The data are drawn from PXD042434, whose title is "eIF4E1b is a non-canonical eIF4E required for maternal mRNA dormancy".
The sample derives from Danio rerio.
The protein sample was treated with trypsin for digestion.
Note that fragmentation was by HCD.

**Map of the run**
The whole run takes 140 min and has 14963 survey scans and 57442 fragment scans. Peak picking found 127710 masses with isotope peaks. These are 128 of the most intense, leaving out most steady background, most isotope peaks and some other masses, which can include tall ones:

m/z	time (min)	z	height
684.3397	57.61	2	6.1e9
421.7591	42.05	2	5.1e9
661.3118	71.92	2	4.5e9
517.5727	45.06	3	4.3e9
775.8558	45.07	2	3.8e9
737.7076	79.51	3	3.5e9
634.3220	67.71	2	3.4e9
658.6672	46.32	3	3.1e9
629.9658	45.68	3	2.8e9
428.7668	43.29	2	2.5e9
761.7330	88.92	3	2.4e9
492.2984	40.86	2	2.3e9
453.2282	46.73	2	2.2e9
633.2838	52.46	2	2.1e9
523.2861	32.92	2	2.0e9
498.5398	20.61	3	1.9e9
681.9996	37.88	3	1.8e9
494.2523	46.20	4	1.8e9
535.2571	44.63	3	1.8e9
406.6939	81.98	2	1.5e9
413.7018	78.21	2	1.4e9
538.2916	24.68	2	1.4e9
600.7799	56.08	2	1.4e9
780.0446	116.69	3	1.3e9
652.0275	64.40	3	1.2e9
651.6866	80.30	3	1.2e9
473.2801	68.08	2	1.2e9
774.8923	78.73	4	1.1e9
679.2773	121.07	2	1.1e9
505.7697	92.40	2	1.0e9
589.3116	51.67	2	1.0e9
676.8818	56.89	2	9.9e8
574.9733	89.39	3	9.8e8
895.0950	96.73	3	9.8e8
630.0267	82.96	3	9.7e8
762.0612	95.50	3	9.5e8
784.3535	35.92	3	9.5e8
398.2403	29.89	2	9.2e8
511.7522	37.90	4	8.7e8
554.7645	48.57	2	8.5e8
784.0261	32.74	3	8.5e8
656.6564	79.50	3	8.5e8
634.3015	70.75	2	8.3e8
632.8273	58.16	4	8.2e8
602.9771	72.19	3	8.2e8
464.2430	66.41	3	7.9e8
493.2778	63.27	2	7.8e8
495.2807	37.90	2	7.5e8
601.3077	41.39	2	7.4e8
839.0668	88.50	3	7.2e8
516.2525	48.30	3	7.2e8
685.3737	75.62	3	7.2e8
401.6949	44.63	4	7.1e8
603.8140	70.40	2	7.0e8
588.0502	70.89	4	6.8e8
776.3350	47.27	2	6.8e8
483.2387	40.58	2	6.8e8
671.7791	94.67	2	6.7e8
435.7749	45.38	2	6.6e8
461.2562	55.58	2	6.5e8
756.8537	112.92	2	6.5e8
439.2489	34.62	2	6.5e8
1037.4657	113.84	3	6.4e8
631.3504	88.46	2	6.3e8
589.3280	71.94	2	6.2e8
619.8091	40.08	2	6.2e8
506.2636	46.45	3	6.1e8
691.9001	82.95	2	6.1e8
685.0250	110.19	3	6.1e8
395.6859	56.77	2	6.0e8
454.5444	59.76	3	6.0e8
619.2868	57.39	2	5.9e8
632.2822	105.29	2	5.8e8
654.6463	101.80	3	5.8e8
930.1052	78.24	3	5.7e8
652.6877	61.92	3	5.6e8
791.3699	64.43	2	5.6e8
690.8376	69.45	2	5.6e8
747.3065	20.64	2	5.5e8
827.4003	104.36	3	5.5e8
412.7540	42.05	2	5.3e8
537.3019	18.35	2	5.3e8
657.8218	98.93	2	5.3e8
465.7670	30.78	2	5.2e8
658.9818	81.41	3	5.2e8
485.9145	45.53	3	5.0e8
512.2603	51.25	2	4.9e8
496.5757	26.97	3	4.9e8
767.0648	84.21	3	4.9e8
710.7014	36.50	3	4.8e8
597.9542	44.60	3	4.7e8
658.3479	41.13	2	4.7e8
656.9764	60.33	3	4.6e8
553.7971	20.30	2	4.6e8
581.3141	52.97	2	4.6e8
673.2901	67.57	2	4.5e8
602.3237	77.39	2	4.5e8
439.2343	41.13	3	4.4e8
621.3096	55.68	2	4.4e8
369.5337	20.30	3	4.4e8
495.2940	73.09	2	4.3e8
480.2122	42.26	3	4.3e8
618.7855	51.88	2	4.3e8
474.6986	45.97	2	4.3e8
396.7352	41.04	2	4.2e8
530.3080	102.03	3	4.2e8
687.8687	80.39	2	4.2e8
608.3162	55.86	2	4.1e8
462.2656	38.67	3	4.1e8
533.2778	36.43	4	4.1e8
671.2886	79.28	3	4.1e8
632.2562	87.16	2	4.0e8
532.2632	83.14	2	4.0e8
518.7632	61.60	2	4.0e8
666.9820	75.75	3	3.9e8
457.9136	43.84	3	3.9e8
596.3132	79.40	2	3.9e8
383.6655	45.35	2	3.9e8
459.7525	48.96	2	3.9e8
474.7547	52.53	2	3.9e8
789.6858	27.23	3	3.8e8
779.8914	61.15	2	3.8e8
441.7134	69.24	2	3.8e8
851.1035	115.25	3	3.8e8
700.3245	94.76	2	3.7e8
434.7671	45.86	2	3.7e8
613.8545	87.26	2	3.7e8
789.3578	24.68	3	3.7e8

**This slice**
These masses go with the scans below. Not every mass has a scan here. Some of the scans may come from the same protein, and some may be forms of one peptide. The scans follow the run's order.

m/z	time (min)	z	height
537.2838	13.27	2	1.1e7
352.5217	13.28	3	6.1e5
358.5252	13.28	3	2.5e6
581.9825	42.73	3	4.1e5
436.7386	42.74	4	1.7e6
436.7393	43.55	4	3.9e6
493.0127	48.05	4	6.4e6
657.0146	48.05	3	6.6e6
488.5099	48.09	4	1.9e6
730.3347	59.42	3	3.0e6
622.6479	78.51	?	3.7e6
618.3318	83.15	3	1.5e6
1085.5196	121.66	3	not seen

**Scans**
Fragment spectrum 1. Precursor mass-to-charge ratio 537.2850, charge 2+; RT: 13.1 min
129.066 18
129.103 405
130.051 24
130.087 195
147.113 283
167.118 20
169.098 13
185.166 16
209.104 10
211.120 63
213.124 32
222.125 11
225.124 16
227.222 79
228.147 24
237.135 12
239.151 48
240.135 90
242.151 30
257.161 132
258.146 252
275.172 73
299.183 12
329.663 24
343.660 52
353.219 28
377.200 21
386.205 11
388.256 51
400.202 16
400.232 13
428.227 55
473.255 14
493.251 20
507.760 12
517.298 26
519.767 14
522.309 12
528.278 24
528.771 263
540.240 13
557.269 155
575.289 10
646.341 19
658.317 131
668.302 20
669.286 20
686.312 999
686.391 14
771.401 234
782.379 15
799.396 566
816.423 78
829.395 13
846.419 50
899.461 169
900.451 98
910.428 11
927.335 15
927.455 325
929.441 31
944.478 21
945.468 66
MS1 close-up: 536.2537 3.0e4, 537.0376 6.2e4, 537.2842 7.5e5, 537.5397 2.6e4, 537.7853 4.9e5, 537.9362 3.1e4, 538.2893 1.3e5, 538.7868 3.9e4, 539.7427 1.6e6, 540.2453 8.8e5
What each peak is: 147.113 -> y1 | 275.172 -> y2 | 388.256 -> y3 | 517.298 -> y4 | 646.341 -> y5 | 846.419 -> y7 | 228.147 -> b2 | 299.183 -> b3 | 428.227 -> b4 | 557.269 -> b5 | 686.312 -> b6 | 343.660 -> b6^2 | 799.396 -> b7 | 400.202 -> b7^2 | 927.455 -> b8 | 129.103 -> y1-H2O | 130.087 -> y1-NH3 | 257.161 -> y2-H2O | 258.146 -> y2-NH3 | 829.395 -> y7-NH3 | 493.251 -> y8-NH3^2 | 211.120 -> b2-NH3 | 540.240 -> b5-NH3 | 668.302 -> b6-H2O | 669.286 -> b6-NH3 | 910.428 -> b8-NH3 | 400.232 -> a4 | 658.317 -> a6 | 771.401 -> a7 | 899.461 -> a8 | 528.278 -> prec-H2O^2 | 528.771 -> prec-NH3^2 | 242.151 -> internal LQ
Peptide call: ARAEEELQK (99%)

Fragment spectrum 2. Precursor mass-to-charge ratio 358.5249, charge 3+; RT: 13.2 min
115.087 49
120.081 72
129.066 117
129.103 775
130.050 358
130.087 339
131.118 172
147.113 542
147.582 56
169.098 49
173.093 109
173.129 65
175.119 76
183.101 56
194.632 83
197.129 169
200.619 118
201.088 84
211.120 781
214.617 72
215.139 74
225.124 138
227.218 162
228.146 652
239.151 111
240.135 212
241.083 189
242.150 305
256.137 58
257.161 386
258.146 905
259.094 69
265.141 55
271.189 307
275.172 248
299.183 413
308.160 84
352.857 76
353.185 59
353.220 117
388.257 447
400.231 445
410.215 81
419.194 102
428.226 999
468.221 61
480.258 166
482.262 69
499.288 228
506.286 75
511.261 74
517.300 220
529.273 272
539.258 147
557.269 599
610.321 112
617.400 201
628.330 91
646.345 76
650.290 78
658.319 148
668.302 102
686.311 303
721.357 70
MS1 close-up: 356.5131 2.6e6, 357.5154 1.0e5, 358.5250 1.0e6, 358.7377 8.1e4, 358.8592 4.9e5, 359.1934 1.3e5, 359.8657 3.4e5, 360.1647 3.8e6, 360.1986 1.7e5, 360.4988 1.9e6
The same neutral mass as scan 1, in a different charge state and at about the same time. The peaks in common include that scan's b4, b5, b6, y1, y2, y3, y4 and y5.
What each peak is: 147.113 -> y1 | 275.172 -> y2 | 388.257 -> y3 | 194.632 -> y3^2 | 517.300 -> y4 | 646.345 -> y5 | 228.146 -> b2 | 299.183 -> b3 | 428.226 -> b4 | 214.617 -> b4^2 | 557.269 -> b5 | 686.311 -> b6 | 129.103 -> y1-H2O | 130.087 -> y1-NH3 | 257.161 -> y2-H2O | 258.146 -> y2-NH3 | 499.288 -> y4-H2O | 628.330 -> y5-H2O | 211.120 -> b2-NH3 | 410.215 -> b4-H2O | 539.258 -> b5-H2O | 668.302 -> b6-H2O | 271.189 -> a3 | 400.231 -> a4 | 529.273 -> a5 | 658.319 -> a6 | 173.093 -> internal AE-CO | 201.088 -> internal AE | 241.083 -> internal EE-H2O | 242.150 -> internal LQ | 259.094 -> internal EE
Peptide call: ARAEEELQK (99%)

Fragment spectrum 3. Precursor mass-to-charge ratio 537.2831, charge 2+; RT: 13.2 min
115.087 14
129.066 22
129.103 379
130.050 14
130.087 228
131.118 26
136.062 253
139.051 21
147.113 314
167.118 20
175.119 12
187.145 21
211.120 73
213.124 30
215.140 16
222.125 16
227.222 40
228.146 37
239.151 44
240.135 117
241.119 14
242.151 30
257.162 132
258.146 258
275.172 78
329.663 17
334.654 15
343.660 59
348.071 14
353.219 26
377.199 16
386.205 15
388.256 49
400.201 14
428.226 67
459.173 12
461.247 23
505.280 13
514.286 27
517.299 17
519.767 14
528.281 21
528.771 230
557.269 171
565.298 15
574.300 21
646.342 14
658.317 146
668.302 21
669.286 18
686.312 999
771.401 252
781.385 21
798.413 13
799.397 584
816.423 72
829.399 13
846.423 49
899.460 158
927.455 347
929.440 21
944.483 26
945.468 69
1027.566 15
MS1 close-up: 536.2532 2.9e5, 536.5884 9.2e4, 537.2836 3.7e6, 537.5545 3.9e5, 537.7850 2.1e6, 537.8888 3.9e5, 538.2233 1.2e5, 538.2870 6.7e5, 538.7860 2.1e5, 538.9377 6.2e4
The same neutral mass as scan 2, at another charge and at about the same time. The peaks in common include scan 2's b4, b5, b6, y1, y2, y3, y4 and y5.
What each peak is: 147.113 -> y1 | 275.172 -> y2 | 388.256 -> y3 | 517.299 -> y4 | 646.342 -> y5 | 846.423 -> y7 | 228.146 -> b2 | 428.226 -> b4 | 557.269 -> b5 | 686.312 -> b6 | 343.660 -> b6^2 | 799.397 -> b7 | 400.201 -> b7^2 | 927.455 -> b8 | 129.103 -> y1-H2O | 130.087 -> y1-NH3 | 257.162 -> y2-H2O | 258.146 -> y2-NH3 | 829.399 -> y7-NH3 | 211.120 -> b2-NH3 | 668.302 -> b6-H2O | 669.286 -> b6-NH3 | 334.654 -> b6-H2O^2 | 781.385 -> b7-H2O | 658.317 -> a6 | 771.401 -> a7 | 899.460 -> a8 | 528.281 -> prec-H2O^2 | 528.771 -> prec-NH3^2 | 242.151 -> internal LQ | 459.173 -> internal AEEE
Peptide call: ARAEEELQK (99%)

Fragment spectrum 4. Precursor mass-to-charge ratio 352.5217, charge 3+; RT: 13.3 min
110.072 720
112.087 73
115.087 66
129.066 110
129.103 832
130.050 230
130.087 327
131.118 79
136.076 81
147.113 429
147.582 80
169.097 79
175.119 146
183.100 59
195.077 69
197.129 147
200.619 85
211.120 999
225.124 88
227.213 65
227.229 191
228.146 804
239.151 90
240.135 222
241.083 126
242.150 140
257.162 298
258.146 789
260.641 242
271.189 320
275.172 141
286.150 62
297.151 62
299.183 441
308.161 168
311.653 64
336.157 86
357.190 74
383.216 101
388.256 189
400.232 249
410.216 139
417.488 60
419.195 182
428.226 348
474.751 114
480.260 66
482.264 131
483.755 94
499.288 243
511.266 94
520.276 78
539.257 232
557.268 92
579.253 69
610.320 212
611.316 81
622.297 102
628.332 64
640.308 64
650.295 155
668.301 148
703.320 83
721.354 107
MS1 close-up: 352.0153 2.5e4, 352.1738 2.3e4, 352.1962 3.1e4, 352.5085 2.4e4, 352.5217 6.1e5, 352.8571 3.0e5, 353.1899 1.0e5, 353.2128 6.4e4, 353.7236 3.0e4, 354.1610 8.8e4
Relative to scan 3, this peptide measures about 18.01 Da lighter. Shared peaks include that scan's b2, b4, b5, y1, y2 and y3. Shifted by that mass: scan 3's b6 to 668.301, y4 to 499.288, y5 to 628.332.
What each peak is: 147.113 -> y1 | 275.172 -> y2 | 388.256 -> y3 | 499.288 -> y4 | 628.332 -> y5 | 228.146 -> b2 | 299.183 -> b3 | 428.226 -> b4 | 557.268 -> b5 | 668.301 -> b6 | 129.103 -> y1-H2O | 130.087 -> y1-NH3 | 257.162 -> y2-H2O | 258.146 -> y2-NH3 | 482.264 -> y4-NH3 | 610.320 -> y5-H2O | 483.755 -> y8-H2O^2 | 211.120 -> b2-NH3 | 410.216 -> b4-H2O | 539.257 -> b5-H2O | 650.295 -> b6-H2O | 271.189 -> a3 | 400.232 -> a4 | 640.308 -> a6 | 197.129 -> internal E(-18.01)L-CO | 225.124 -> internal E(-18.01)L | 241.083 -> internal EE(-18.01) | 242.150 -> internal LQ | 357.190 -> internal RAE | 112.087 -> imm. R-NH3
Peptide call: ARAEEE(-18.01)LQK (65%) or ARAEE(-18.01)ELQK (20%)

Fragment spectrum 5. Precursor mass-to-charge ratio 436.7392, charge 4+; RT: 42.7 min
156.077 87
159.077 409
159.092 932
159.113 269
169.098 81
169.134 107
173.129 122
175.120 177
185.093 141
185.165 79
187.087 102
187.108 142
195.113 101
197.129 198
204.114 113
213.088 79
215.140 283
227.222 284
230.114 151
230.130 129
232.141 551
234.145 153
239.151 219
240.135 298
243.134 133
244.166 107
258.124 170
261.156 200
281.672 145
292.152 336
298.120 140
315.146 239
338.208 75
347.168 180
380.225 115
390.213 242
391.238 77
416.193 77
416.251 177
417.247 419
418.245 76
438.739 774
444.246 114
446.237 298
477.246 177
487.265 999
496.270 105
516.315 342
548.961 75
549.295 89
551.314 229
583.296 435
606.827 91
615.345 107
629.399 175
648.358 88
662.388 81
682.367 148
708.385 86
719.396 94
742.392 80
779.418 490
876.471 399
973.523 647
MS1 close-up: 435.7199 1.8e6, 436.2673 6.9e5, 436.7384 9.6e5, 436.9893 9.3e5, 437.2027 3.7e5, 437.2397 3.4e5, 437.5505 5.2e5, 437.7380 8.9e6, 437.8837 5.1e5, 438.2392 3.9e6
What each peak is: 175.120 -> y1 | 232.141 -> y2 | 347.168 -> y3 | 446.237 -> y4 | 583.296 -> y5 | 292.152 -> y5^2 | 682.367 -> y6 | 779.418 -> y7 | 390.213 -> y7^2 | 876.471 -> y8 | 438.739 -> y8^2 | 973.523 -> y9 | 487.265 -> y9^2 | 551.314 -> y10^2 | 615.345 -> y11^2 | 708.385 -> y12^2 | 496.270 -> y13^3 | 548.961 -> y15^3 | 187.108 -> b2 | 606.827 -> y11-NH3^2 | 169.098 -> b2-H2O | 240.135 -> b3-H2O | 159.113 -> a2 | 159.077 -> internal SA | 169.134 -> internal PV-CO | 195.113 -> internal PP | 197.129 -> internal PV | 230.114 -> internal SAA | 230.130 -> internal AW-CO | 258.124 -> internal AW | 315.146 -> internal WQ | 391.238 -> internal PPPV | 416.193 -> internal SAAW | 159.092 -> imm. W | 549.295 -> y15^3 iso1
Peptide call: VSAAWQKPPPVHVN(+0.98)GR (99%)

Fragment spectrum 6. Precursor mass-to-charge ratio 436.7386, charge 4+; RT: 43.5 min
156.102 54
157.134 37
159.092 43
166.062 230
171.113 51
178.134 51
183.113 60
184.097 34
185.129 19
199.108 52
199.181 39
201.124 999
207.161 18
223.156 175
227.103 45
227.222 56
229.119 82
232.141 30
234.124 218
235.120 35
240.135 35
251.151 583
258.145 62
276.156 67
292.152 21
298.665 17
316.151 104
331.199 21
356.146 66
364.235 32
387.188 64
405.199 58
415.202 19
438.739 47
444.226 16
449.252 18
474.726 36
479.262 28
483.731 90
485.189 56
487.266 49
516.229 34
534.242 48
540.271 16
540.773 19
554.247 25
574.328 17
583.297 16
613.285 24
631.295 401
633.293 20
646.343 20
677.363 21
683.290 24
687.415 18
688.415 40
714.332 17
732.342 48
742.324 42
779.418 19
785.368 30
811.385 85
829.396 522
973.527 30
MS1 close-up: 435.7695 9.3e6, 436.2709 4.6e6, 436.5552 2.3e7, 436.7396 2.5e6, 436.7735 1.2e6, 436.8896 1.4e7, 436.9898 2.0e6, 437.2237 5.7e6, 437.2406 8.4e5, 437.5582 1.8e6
Same precursor as scan 5. Recurring here: that scan's y2, y5, y5^2, y7, y8^2, y9 and y9^2.
What each peak is: 232.141 -> y2 | 583.297 -> y5 | 292.152 -> y5^2 | 779.418 -> y7 | 438.739 -> y8^2 | 973.527 -> y9 | 487.266 -> y9^2 | 258.145 -> b3 | 240.135 -> b3-H2O | 159.092 -> imm. W
Peptide call: VSAAWQKPPPVHVN(+0.98)GR (60%)

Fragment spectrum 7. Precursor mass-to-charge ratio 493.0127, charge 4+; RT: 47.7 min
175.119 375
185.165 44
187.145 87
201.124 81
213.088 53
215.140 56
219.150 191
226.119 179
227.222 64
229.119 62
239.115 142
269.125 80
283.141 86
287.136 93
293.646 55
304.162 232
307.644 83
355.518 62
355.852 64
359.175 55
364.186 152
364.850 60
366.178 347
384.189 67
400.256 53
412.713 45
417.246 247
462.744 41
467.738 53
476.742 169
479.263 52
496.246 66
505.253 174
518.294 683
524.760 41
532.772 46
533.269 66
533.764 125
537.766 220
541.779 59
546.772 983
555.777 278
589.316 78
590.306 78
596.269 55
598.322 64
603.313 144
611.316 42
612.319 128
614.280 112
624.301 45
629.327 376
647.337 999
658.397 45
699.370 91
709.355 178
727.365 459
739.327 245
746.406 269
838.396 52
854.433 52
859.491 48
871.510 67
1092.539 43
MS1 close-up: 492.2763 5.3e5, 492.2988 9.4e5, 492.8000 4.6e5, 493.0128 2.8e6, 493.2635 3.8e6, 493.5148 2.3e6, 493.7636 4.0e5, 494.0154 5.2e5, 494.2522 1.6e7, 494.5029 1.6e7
What each peak is: 175.119 -> y1 | 304.162 -> y2 | 417.246 -> y3 | 518.294 -> y4 | 647.337 -> y5 | 746.406 -> y6 | 859.491 -> y7 | 239.115 -> b2 | 614.280 -> b5 | 307.644 -> b5^2 | 727.365 -> b6 | 364.186 -> b6^2 | 412.713 -> b7^2 | 476.742 -> b8^2 | 505.253 -> b9^2 | 555.777 -> b10^2 | 612.319 -> b11^2 | 287.136 -> y2-NH3 | 629.327 -> y5-H2O | 596.269 -> b5-H2O | 709.355 -> b6-H2O | 467.738 -> b8-H2O^2 | 496.246 -> b9-H2O^2 | 1092.539 -> b10-H2O | 546.772 -> b10-H2O^2 | 603.313 -> b11-H2O^2 | 699.370 -> a6 | 187.145 -> internal TL-CO | 201.124 -> internal VE-CO | 215.140 -> internal TL | 226.119 -> internal PQ | 229.119 -> internal VE | 283.141 -> internal PQG | 384.189 -> internal PQGT
Peptide call: HTHTHLPQGTLVETLER (99%)

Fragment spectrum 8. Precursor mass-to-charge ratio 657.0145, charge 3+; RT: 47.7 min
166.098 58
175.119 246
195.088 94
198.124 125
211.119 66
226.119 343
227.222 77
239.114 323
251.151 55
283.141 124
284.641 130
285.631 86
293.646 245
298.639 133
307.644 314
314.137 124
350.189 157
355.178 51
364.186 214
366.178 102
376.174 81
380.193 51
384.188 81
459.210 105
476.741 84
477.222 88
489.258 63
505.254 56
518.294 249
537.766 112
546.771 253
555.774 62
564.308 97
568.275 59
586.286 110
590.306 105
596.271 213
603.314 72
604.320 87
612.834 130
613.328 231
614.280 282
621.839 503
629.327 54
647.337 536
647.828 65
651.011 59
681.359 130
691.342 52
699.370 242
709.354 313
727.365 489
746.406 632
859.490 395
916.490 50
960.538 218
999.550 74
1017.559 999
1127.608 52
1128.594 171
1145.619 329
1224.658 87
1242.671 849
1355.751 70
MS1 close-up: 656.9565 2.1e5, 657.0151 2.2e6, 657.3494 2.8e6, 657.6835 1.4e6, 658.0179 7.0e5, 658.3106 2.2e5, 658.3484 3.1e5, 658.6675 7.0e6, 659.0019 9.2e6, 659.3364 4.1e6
Same neutral mass as scan 7, in a different charge state and at about the same time. Recurring here: that scan's b8^2, b9^2, b10^2, y1, y4, y5, y6 and y7.
What each peak is: 175.119 -> y1 | 518.294 -> y4 | 647.337 -> y5 | 746.406 -> y6 | 859.490 -> y7 | 960.538 -> y8 | 1017.559 -> y9 | 1145.619 -> y10 | 1242.671 -> y11 | 621.839 -> y11^2 | 1355.751 -> y12 | 916.490 -> y16^2 | 239.114 -> b2 | 376.174 -> b3 | 477.222 -> b4 | 614.280 -> b5 | 307.644 -> b5^2 | 727.365 -> b6 | 364.186 -> b6^2 | 476.741 -> b8^2 | 505.254 -> b9^2 | 555.774 -> b10^2 | 629.327 -> y5-H2O | 999.550 -> y9-H2O | 1127.608 -> y10-H2O | 1128.594 -> y10-NH3 | 564.308 -> y10-H2O^2 | 1224.658 -> y11-H2O | 612.834 -> y11-H2O^2 | 613.328 -> y11-NH3^2 | 459.210 -> b4-H2O | 596.271 -> b5-H2O | 298.639 -> b5-H2O^2 | 709.354 -> b6-H2O | 355.178 -> b6-H2O^2 | 546.771 -> b10-H2O^2 | 603.314 -> b11-H2O^2 | 211.119 -> a2 | 586.286 -> a5 | 699.370 -> a6 | 651.011 -> prec-H2O^3 | 198.124 -> internal PQ-CO | 226.119 -> internal PQ | 251.151 -> internal HL | 283.141 -> internal PQG | 384.188 -> internal PQGT | 489.258 -> internal HTHL
Peptide call: HTHTHLPQGTLVETLER (99%)

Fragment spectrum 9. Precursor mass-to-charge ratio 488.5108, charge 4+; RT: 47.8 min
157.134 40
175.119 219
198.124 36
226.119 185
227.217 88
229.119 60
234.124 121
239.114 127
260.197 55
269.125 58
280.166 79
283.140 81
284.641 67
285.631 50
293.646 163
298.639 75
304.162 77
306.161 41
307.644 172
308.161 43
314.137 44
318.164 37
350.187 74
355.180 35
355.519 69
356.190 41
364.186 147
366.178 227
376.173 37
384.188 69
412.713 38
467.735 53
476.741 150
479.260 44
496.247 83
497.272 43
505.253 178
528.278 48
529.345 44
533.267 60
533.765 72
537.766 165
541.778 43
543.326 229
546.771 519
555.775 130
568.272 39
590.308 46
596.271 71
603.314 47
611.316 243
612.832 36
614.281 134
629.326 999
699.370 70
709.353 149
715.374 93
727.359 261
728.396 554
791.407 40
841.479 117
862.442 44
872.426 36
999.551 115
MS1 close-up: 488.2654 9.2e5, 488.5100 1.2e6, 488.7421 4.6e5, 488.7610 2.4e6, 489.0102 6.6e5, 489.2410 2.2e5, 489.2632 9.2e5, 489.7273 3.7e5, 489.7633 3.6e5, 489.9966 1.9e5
Compared with scan 8, the neutral mass is about 18.01 Da lighter. Recurring here: scan 8's b5, b5^2, b6, b6^2, b8^2, b9^2, b10^2 and y1. Shifted by that mass, divided by the ion's charge: scan 8's y5 to 629.326, y6 to 728.396, y7 to 841.479, y9 to 999.551, y11^2 to 612.832.
What each peak is: 175.119 -> y1 | 304.162 -> y2 | 629.326 -> y5 | 728.396 -> y6 | 841.479 -> y7 | 999.551 -> y9 | 612.832 -> y11^2 | 239.114 -> b2 | 376.173 -> b3 | 614.281 -> b5 | 307.644 -> b5^2 | 727.359 -> b6 | 364.186 -> b6^2 | 412.713 -> b7^2 | 476.741 -> b8^2 | 318.164 -> b8^3 | 505.253 -> b9^2 | 555.775 -> b10^2 | 611.316 -> y5-H2O | 306.161 -> y5-H2O^2 | 356.190 -> y6-NH3^2 | 596.271 -> b5-H2O | 298.639 -> b5-H2O^2 | 709.353 -> b6-H2O | 355.180 -> b6-H2O^2 | 467.735 -> b8-H2O^2 | 496.247 -> b9-H2O^2 | 546.771 -> b10-H2O^2 | 603.314 -> b11-H2O^2 | 699.370 -> a6 | 198.124 -> internal PQ-CO | 226.119 -> internal PQ | 229.119 -> internal VE | 283.140 -> internal PQG | 384.188 -> internal PQGT | 497.272 -> internal PQGTL
Peptide call: HTHTHLPQGTLVET(-18.01)LER (50%) or HTHTHLPQGTLVE(-18.01)TLER (25%) or HTHTHLPQGTLVETLE(-18.01)R (15%)

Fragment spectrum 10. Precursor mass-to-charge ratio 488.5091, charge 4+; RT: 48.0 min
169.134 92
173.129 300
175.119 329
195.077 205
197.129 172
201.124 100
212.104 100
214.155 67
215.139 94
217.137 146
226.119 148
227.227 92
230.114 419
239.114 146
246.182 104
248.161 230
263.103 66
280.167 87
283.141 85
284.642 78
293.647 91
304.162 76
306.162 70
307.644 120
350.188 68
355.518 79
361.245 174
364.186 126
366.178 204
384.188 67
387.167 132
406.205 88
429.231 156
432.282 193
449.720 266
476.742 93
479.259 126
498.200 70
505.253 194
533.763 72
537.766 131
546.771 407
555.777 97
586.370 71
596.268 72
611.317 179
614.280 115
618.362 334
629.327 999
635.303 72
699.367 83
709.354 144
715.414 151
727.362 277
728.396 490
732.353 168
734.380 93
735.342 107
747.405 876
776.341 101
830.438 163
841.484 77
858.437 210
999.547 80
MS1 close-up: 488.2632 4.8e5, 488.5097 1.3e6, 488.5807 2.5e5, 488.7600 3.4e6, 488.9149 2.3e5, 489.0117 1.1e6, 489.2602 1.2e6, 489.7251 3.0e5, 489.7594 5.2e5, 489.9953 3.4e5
Against scan 8, the neutral mass is about 18.01 Da lighter. The peaks in common include that scan's b5, b5^2, b6, b6^2, b8^2, b9^2, b10^2 and y1. Moved by the same mass: scan 8's y5 to 629.327, y6 to 728.396, y7 to 841.484, y9 to 999.547.
What each peak is: 175.119 -> y1 | 304.162 -> y2 | 629.327 -> y5 | 728.396 -> y6 | 841.484 -> y7 | 999.547 -> y9 | 239.114 -> b2 | 614.280 -> b5 | 307.644 -> b5^2 | 727.362 -> b6 | 364.186 -> b6^2 | 476.742 -> b8^2 | 505.253 -> b9^2 | 555.777 -> b10^2 | 611.317 -> y5-H2O | 306.162 -> y5-H2O^2 | 596.268 -> b5-H2O | 709.354 -> b6-H2O | 546.771 -> b10-H2O^2 | 699.367 -> a6 | 283.141 -> internal PQG | 384.188 -> internal PQGT
Peptide call: HTHTHLPQGTLVET(-18.01)LER (60%) or HTHTHLPQGTLVE(-18.01)TLER (30%)

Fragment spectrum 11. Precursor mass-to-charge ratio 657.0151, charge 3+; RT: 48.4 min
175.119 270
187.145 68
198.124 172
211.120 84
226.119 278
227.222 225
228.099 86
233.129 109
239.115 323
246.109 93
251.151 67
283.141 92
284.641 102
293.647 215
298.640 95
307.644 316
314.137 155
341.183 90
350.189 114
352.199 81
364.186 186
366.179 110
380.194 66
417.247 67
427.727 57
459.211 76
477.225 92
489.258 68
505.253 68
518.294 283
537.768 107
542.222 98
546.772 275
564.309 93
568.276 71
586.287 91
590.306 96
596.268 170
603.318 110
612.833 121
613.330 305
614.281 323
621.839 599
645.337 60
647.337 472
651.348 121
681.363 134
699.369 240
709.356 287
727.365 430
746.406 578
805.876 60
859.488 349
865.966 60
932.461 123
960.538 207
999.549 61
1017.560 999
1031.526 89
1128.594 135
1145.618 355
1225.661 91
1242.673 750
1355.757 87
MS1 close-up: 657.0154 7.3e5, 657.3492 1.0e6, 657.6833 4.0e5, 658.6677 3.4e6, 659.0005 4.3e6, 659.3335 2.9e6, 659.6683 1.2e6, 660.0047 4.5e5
Same neutral mass as scan 7, in a different charge state. The peaks in common include that scan's b6^2, b9^2, y1, y3, y4, y5, y6 and y7.
What each peak is: 175.119 -> y1 | 417.247 -> y3 | 518.294 -> y4 | 647.337 -> y5 | 746.406 -> y6 | 859.488 -> y7 | 960.538 -> y8 | 1017.560 -> y9 | 1145.618 -> y10 | 1242.673 -> y11 | 621.839 -> y11^2 | 1355.757 -> y12 | 865.966 -> y15^2 | 239.115 -> b2 | 477.225 -> b4 | 614.281 -> b5 | 307.644 -> b5^2 | 727.365 -> b6 | 364.186 -> b6^2 | 505.253 -> b9^2 | 999.549 -> y9-H2O | 1128.594 -> y10-NH3 | 564.309 -> y10-H2O^2 | 612.833 -> y11-H2O^2 | 613.330 -> y11-NH3^2 | 459.211 -> b4-H2O | 596.268 -> b5-H2O | 298.640 -> b5-H2O^2 | 709.356 -> b6-H2O | 546.772 -> b10-H2O^2 | 603.318 -> b11-H2O^2 | 211.120 -> a2 | 586.287 -> a5 | 699.369 -> a6 | 198.124 -> internal PQ-CO | 226.119 -> internal PQ | 251.151 -> internal HL | 283.141 -> internal PQG | 352.199 -> internal THL | 489.258 -> internal HTHL
Peptide call: HTHTHLPQGTLVETLER (99%)

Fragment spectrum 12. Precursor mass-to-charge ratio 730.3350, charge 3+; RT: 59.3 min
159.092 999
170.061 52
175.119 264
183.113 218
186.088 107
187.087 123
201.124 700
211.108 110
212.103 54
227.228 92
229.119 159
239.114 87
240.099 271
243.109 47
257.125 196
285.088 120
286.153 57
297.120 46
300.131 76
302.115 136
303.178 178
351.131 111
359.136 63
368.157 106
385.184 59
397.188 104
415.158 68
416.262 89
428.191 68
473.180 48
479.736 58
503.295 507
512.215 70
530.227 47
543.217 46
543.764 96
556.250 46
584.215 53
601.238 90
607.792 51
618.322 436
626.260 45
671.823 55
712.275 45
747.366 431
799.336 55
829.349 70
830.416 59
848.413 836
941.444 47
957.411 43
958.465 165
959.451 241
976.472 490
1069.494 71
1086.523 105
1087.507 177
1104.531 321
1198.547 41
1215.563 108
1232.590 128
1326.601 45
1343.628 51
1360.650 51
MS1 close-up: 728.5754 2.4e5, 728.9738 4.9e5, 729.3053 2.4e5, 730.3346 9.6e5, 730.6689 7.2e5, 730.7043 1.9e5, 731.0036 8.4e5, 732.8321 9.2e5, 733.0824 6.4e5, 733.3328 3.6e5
What each peak is: 175.119 -> y1 | 303.178 -> y2 | 416.262 -> y3 | 503.295 -> y4 | 618.322 -> y5 | 747.366 -> y6 | 848.413 -> y7 | 976.472 -> y8 | 1104.531 -> y9 | 1232.590 -> y10 | 1360.650 -> y11 | 229.119 -> b2 | 530.227 -> b4 | 829.349 -> b8 | 957.411 -> b9 | 286.153 -> y2-NH3 | 958.465 -> y8-H2O | 959.451 -> y8-NH3 | 479.736 -> y8-H2O^2 | 1086.523 -> y9-H2O | 1087.507 -> y9-NH3 | 543.764 -> y9-H2O^2 | 1215.563 -> y10-NH3 | 607.792 -> y10-H2O^2 | 1343.628 -> y11-NH3 | 671.823 -> y11-H2O^2 | 211.108 -> b2-H2O | 397.188 -> b3-H2O | 512.215 -> b4-H2O | 626.260 -> b6-H2O | 201.124 -> a2 | 186.088 -> internal GQ | 243.109 -> internal GGQ | 257.125 -> internal QQ | 300.131 -> internal GGGQ | 302.115 -> internal WD | 359.136 -> internal WDG | 385.184 -> internal QQQ | 159.092 -> imm. W
Peptide call: EVWDGGGQQQQQTEDSLQR (99%)

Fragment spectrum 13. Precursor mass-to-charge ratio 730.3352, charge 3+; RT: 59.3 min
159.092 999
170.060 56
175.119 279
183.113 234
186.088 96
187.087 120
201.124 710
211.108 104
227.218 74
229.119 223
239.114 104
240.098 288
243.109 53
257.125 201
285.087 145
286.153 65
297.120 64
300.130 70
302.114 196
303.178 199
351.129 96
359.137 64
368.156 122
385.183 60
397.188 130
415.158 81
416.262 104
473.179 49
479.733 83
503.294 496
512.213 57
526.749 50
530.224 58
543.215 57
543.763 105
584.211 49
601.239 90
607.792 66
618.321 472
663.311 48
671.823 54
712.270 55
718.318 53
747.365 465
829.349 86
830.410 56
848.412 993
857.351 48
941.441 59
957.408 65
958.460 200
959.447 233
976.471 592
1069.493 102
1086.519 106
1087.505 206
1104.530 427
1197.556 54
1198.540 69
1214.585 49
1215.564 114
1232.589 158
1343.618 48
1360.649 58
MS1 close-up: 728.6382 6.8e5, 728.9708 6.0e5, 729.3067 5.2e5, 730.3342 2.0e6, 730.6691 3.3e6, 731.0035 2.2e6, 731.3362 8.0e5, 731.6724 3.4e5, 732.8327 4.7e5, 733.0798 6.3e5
Same precursor as scan 12 and at about the same time. Recurring here: that scan's y4, y5, y6, y7, y8, y9, y10 and y11.
What each peak is: 175.119 -> y1 | 303.178 -> y2 | 416.262 -> y3 | 503.294 -> y4 | 618.321 -> y5 | 747.365 -> y6 | 848.412 -> y7 | 976.471 -> y8 | 1104.530 -> y9 | 1232.589 -> y10 | 1360.649 -> y11 | 229.119 -> b2 | 530.224 -> b4 | 829.349 -> b8 | 957.408 -> b9 | 286.153 -> y2-NH3 | 958.460 -> y8-H2O | 959.447 -> y8-NH3 | 479.733 -> y8-H2O^2 | 1086.519 -> y9-H2O | 1087.505 -> y9-NH3 | 543.763 -> y9-H2O^2 | 1214.585 -> y10-H2O | 1215.564 -> y10-NH3 | 607.792 -> y10-H2O^2 | 1343.618 -> y11-NH3 | 671.823 -> y11-H2O^2 | 211.108 -> b2-H2O | 397.188 -> b3-H2O | 512.213 -> b4-H2O | 201.124 -> a2 | 186.088 -> internal GQ | 243.109 -> internal GGQ | 257.125 -> internal QQ | 300.130 -> internal GGGQ | 302.114 -> internal WD | 359.137 -> internal WDG | 385.183 -> internal QQQ | 159.092 -> imm. W
Peptide call: EVWDGGGQQQQQTEDSLQR (99%)

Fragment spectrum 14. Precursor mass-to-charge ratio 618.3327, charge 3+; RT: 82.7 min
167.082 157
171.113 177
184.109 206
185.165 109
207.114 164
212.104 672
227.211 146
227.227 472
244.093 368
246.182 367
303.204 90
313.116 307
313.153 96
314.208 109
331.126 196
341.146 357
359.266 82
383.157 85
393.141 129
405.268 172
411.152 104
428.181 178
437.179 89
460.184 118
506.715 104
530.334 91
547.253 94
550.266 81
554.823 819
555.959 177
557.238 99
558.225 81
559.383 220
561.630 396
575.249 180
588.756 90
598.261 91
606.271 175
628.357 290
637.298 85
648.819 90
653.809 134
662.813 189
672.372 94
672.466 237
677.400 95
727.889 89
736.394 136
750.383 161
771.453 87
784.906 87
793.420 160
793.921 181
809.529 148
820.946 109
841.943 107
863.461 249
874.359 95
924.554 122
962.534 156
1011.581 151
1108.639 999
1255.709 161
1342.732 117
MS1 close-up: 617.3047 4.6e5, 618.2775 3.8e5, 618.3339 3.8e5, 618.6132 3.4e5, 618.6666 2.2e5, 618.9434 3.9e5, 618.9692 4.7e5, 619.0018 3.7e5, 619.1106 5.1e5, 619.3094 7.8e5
What each peak is: 246.182 -> y2 | 359.266 -> y3 | 559.383 -> y5 | 672.466 -> y6 | 809.529 -> y7 | 405.268 -> y7^2 | 924.554 -> y8 | 1011.581 -> y9 | 1108.639 -> y10 | 554.823 -> y10^2 | 1255.709 -> y11 | 628.357 -> y11^2 | 1342.732 -> y12 | 736.394 -> y13^2 | 793.420 -> y14^2 | 841.943 -> y15^2 | 561.630 -> y15^3 | 171.113 -> b2 | 784.906 -> y14-NH3^2 | 313.116 -> internal NES-H2O | 314.208 -> internal LSL | 331.126 -> internal NES | 341.146 -> internal PNE | 428.181 -> internal PNES | 437.179 -> internal PSDH | 550.266 -> internal PSDHL | 575.249 -> internal PNESF | 637.298 -> internal PSDHLS | 793.921 -> y14^2 iso1
Peptide call: GLPNESFPSDHLSLLVK (99%)

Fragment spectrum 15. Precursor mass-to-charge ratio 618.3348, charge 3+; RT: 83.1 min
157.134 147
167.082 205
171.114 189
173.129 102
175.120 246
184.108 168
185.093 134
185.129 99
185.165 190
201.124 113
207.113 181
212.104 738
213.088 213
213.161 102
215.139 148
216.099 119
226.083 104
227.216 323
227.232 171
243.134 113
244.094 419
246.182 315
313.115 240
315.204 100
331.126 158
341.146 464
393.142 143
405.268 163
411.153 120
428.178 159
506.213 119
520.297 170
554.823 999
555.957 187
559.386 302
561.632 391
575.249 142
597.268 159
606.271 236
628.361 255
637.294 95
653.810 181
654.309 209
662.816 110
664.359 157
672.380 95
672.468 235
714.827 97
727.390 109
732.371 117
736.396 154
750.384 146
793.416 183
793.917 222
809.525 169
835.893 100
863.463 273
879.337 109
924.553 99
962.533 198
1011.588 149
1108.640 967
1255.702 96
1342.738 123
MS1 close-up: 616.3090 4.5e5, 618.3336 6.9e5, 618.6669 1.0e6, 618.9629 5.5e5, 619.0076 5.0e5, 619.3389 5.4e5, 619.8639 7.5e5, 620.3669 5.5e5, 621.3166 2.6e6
The same precursor as scan 14 and at about the same time. Recurring here: that scan's y10, y10^2, y11, y11^2, y12, y13^2, y14^2 and y15^3.
What each peak is: 246.182 -> y2 | 559.386 -> y5 | 672.468 -> y6 | 809.525 -> y7 | 405.268 -> y7^2 | 924.553 -> y8 | 1011.588 -> y9 | 1108.640 -> y10 | 554.823 -> y10^2 | 1255.702 -> y11 | 628.361 -> y11^2 | 1342.738 -> y12 | 736.396 -> y13^2 | 793.416 -> y14^2 | 561.632 -> y15^3 | 171.114 -> b2 | 727.390 -> y13-H2O^2 | 313.115 -> internal NES-H2O | 331.126 -> internal NES | 341.146 -> internal PNE | 428.178 -> internal PNES | 575.249 -> internal PNESF | 637.294 -> internal PSDHLS | 793.917 -> y14^2 iso1
Peptide call: GLPNESFPSDHLSLLVK (99%)

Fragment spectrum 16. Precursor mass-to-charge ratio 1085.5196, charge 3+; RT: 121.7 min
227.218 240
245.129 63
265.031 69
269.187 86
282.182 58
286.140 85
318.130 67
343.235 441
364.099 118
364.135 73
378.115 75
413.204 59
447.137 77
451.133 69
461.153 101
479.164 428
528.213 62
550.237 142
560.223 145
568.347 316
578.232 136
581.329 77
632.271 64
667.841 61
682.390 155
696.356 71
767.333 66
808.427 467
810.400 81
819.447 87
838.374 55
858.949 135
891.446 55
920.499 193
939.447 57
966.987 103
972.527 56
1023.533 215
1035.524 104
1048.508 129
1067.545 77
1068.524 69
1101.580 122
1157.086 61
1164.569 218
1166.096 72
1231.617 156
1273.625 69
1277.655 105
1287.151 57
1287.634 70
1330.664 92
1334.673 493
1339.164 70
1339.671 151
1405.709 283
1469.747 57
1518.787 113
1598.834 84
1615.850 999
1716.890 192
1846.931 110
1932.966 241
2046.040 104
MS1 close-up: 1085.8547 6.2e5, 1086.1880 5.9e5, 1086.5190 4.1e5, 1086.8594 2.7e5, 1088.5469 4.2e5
What each peak is: 343.235 -> y3 | 568.347 -> y5 | 682.390 -> y6 | 819.447 -> y7 | 920.499 -> y8 | 1035.524 -> y9 | 1164.569 -> y10 | 1277.655 -> y11 | 1334.673 -> y12 | 667.841 -> y12^2 | 1405.709 -> y13 | 1518.787 -> y14 | 1615.850 -> y15 | 808.427 -> y15^2 | 1716.890 -> y16 | 858.949 -> y16^2 | 1932.966 -> y18 | 966.987 -> y18^2 | 2046.040 -> y19 | 1023.533 -> y19^2 | 1101.580 -> y21^2 | 1166.096 -> y22^2 | 1231.617 -> y23^2 | 1339.164 -> y25^2 | 364.135 -> b3 | 479.164 -> b4 | 578.232 -> b5 | 1598.834 -> y15-NH3 | 1157.086 -> y22-H2O^2 | 461.153 -> b4-H2O | 560.223 -> b5-H2O | 550.237 -> a5 | 265.031 -> internal C[+45.9877]D | 282.182 -> internal PLA | 286.140 -> internal EGV | 318.130 -> internal SET | 364.099 -> internal C[+45.9877]DV | 378.115 -> internal LC[+45.9877]D | 451.133 -> internal C[+45.9877]DVS | 581.329 -> internal PLAGLE | 1339.671 -> y25^2 iso1
Peptide call: TLC[+45.9877]DVSQMEGVLSETPLAGLEDTHNPQPVK (90%)

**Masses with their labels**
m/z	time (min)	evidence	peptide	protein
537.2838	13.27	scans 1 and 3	ARAEEELQK	angel1
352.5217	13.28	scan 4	ARAEEE(-18.01)LQK (site uncertain)	angel1
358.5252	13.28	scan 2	ARAEEELQK	angel1
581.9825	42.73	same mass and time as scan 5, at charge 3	VSAAWQKPPPVHVN(+0.98)GR	angel1
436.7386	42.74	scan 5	VSAAWQKPPPVHVN(+0.98)GR	angel1
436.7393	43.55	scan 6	VSAAWQKPPPVHVN(+0.98)GR (uncertain)	angel1, if the peptide is right
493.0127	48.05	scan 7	HTHTHLPQGTLVETLER	angel1
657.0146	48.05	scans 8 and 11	HTHTHLPQGTLVETLER	angel1
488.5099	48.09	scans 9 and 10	HTHTHLPQGTLVET(-18.01)LER (site uncertain)	angel1
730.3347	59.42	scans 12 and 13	EVWDGGGQQQQQTEDSLQR	angel1
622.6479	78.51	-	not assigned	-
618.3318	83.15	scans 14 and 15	GLPNESFPSDHLSLLVK	a variant or close relative of angel1
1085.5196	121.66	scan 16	TLC[+45.9877]DVSQMEGVLSETPLAGLEDTHNPQPVK	angel1

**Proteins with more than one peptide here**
- Scans 1, 2, 3, 4, 5, 7, 8, 9, 10, 11, 12, 13, 14, 15 and 16: 6 peptides of Protein angel homolog 1 (angel1, E7F7F7) or of its close relatives. Scan 6 may belong here too.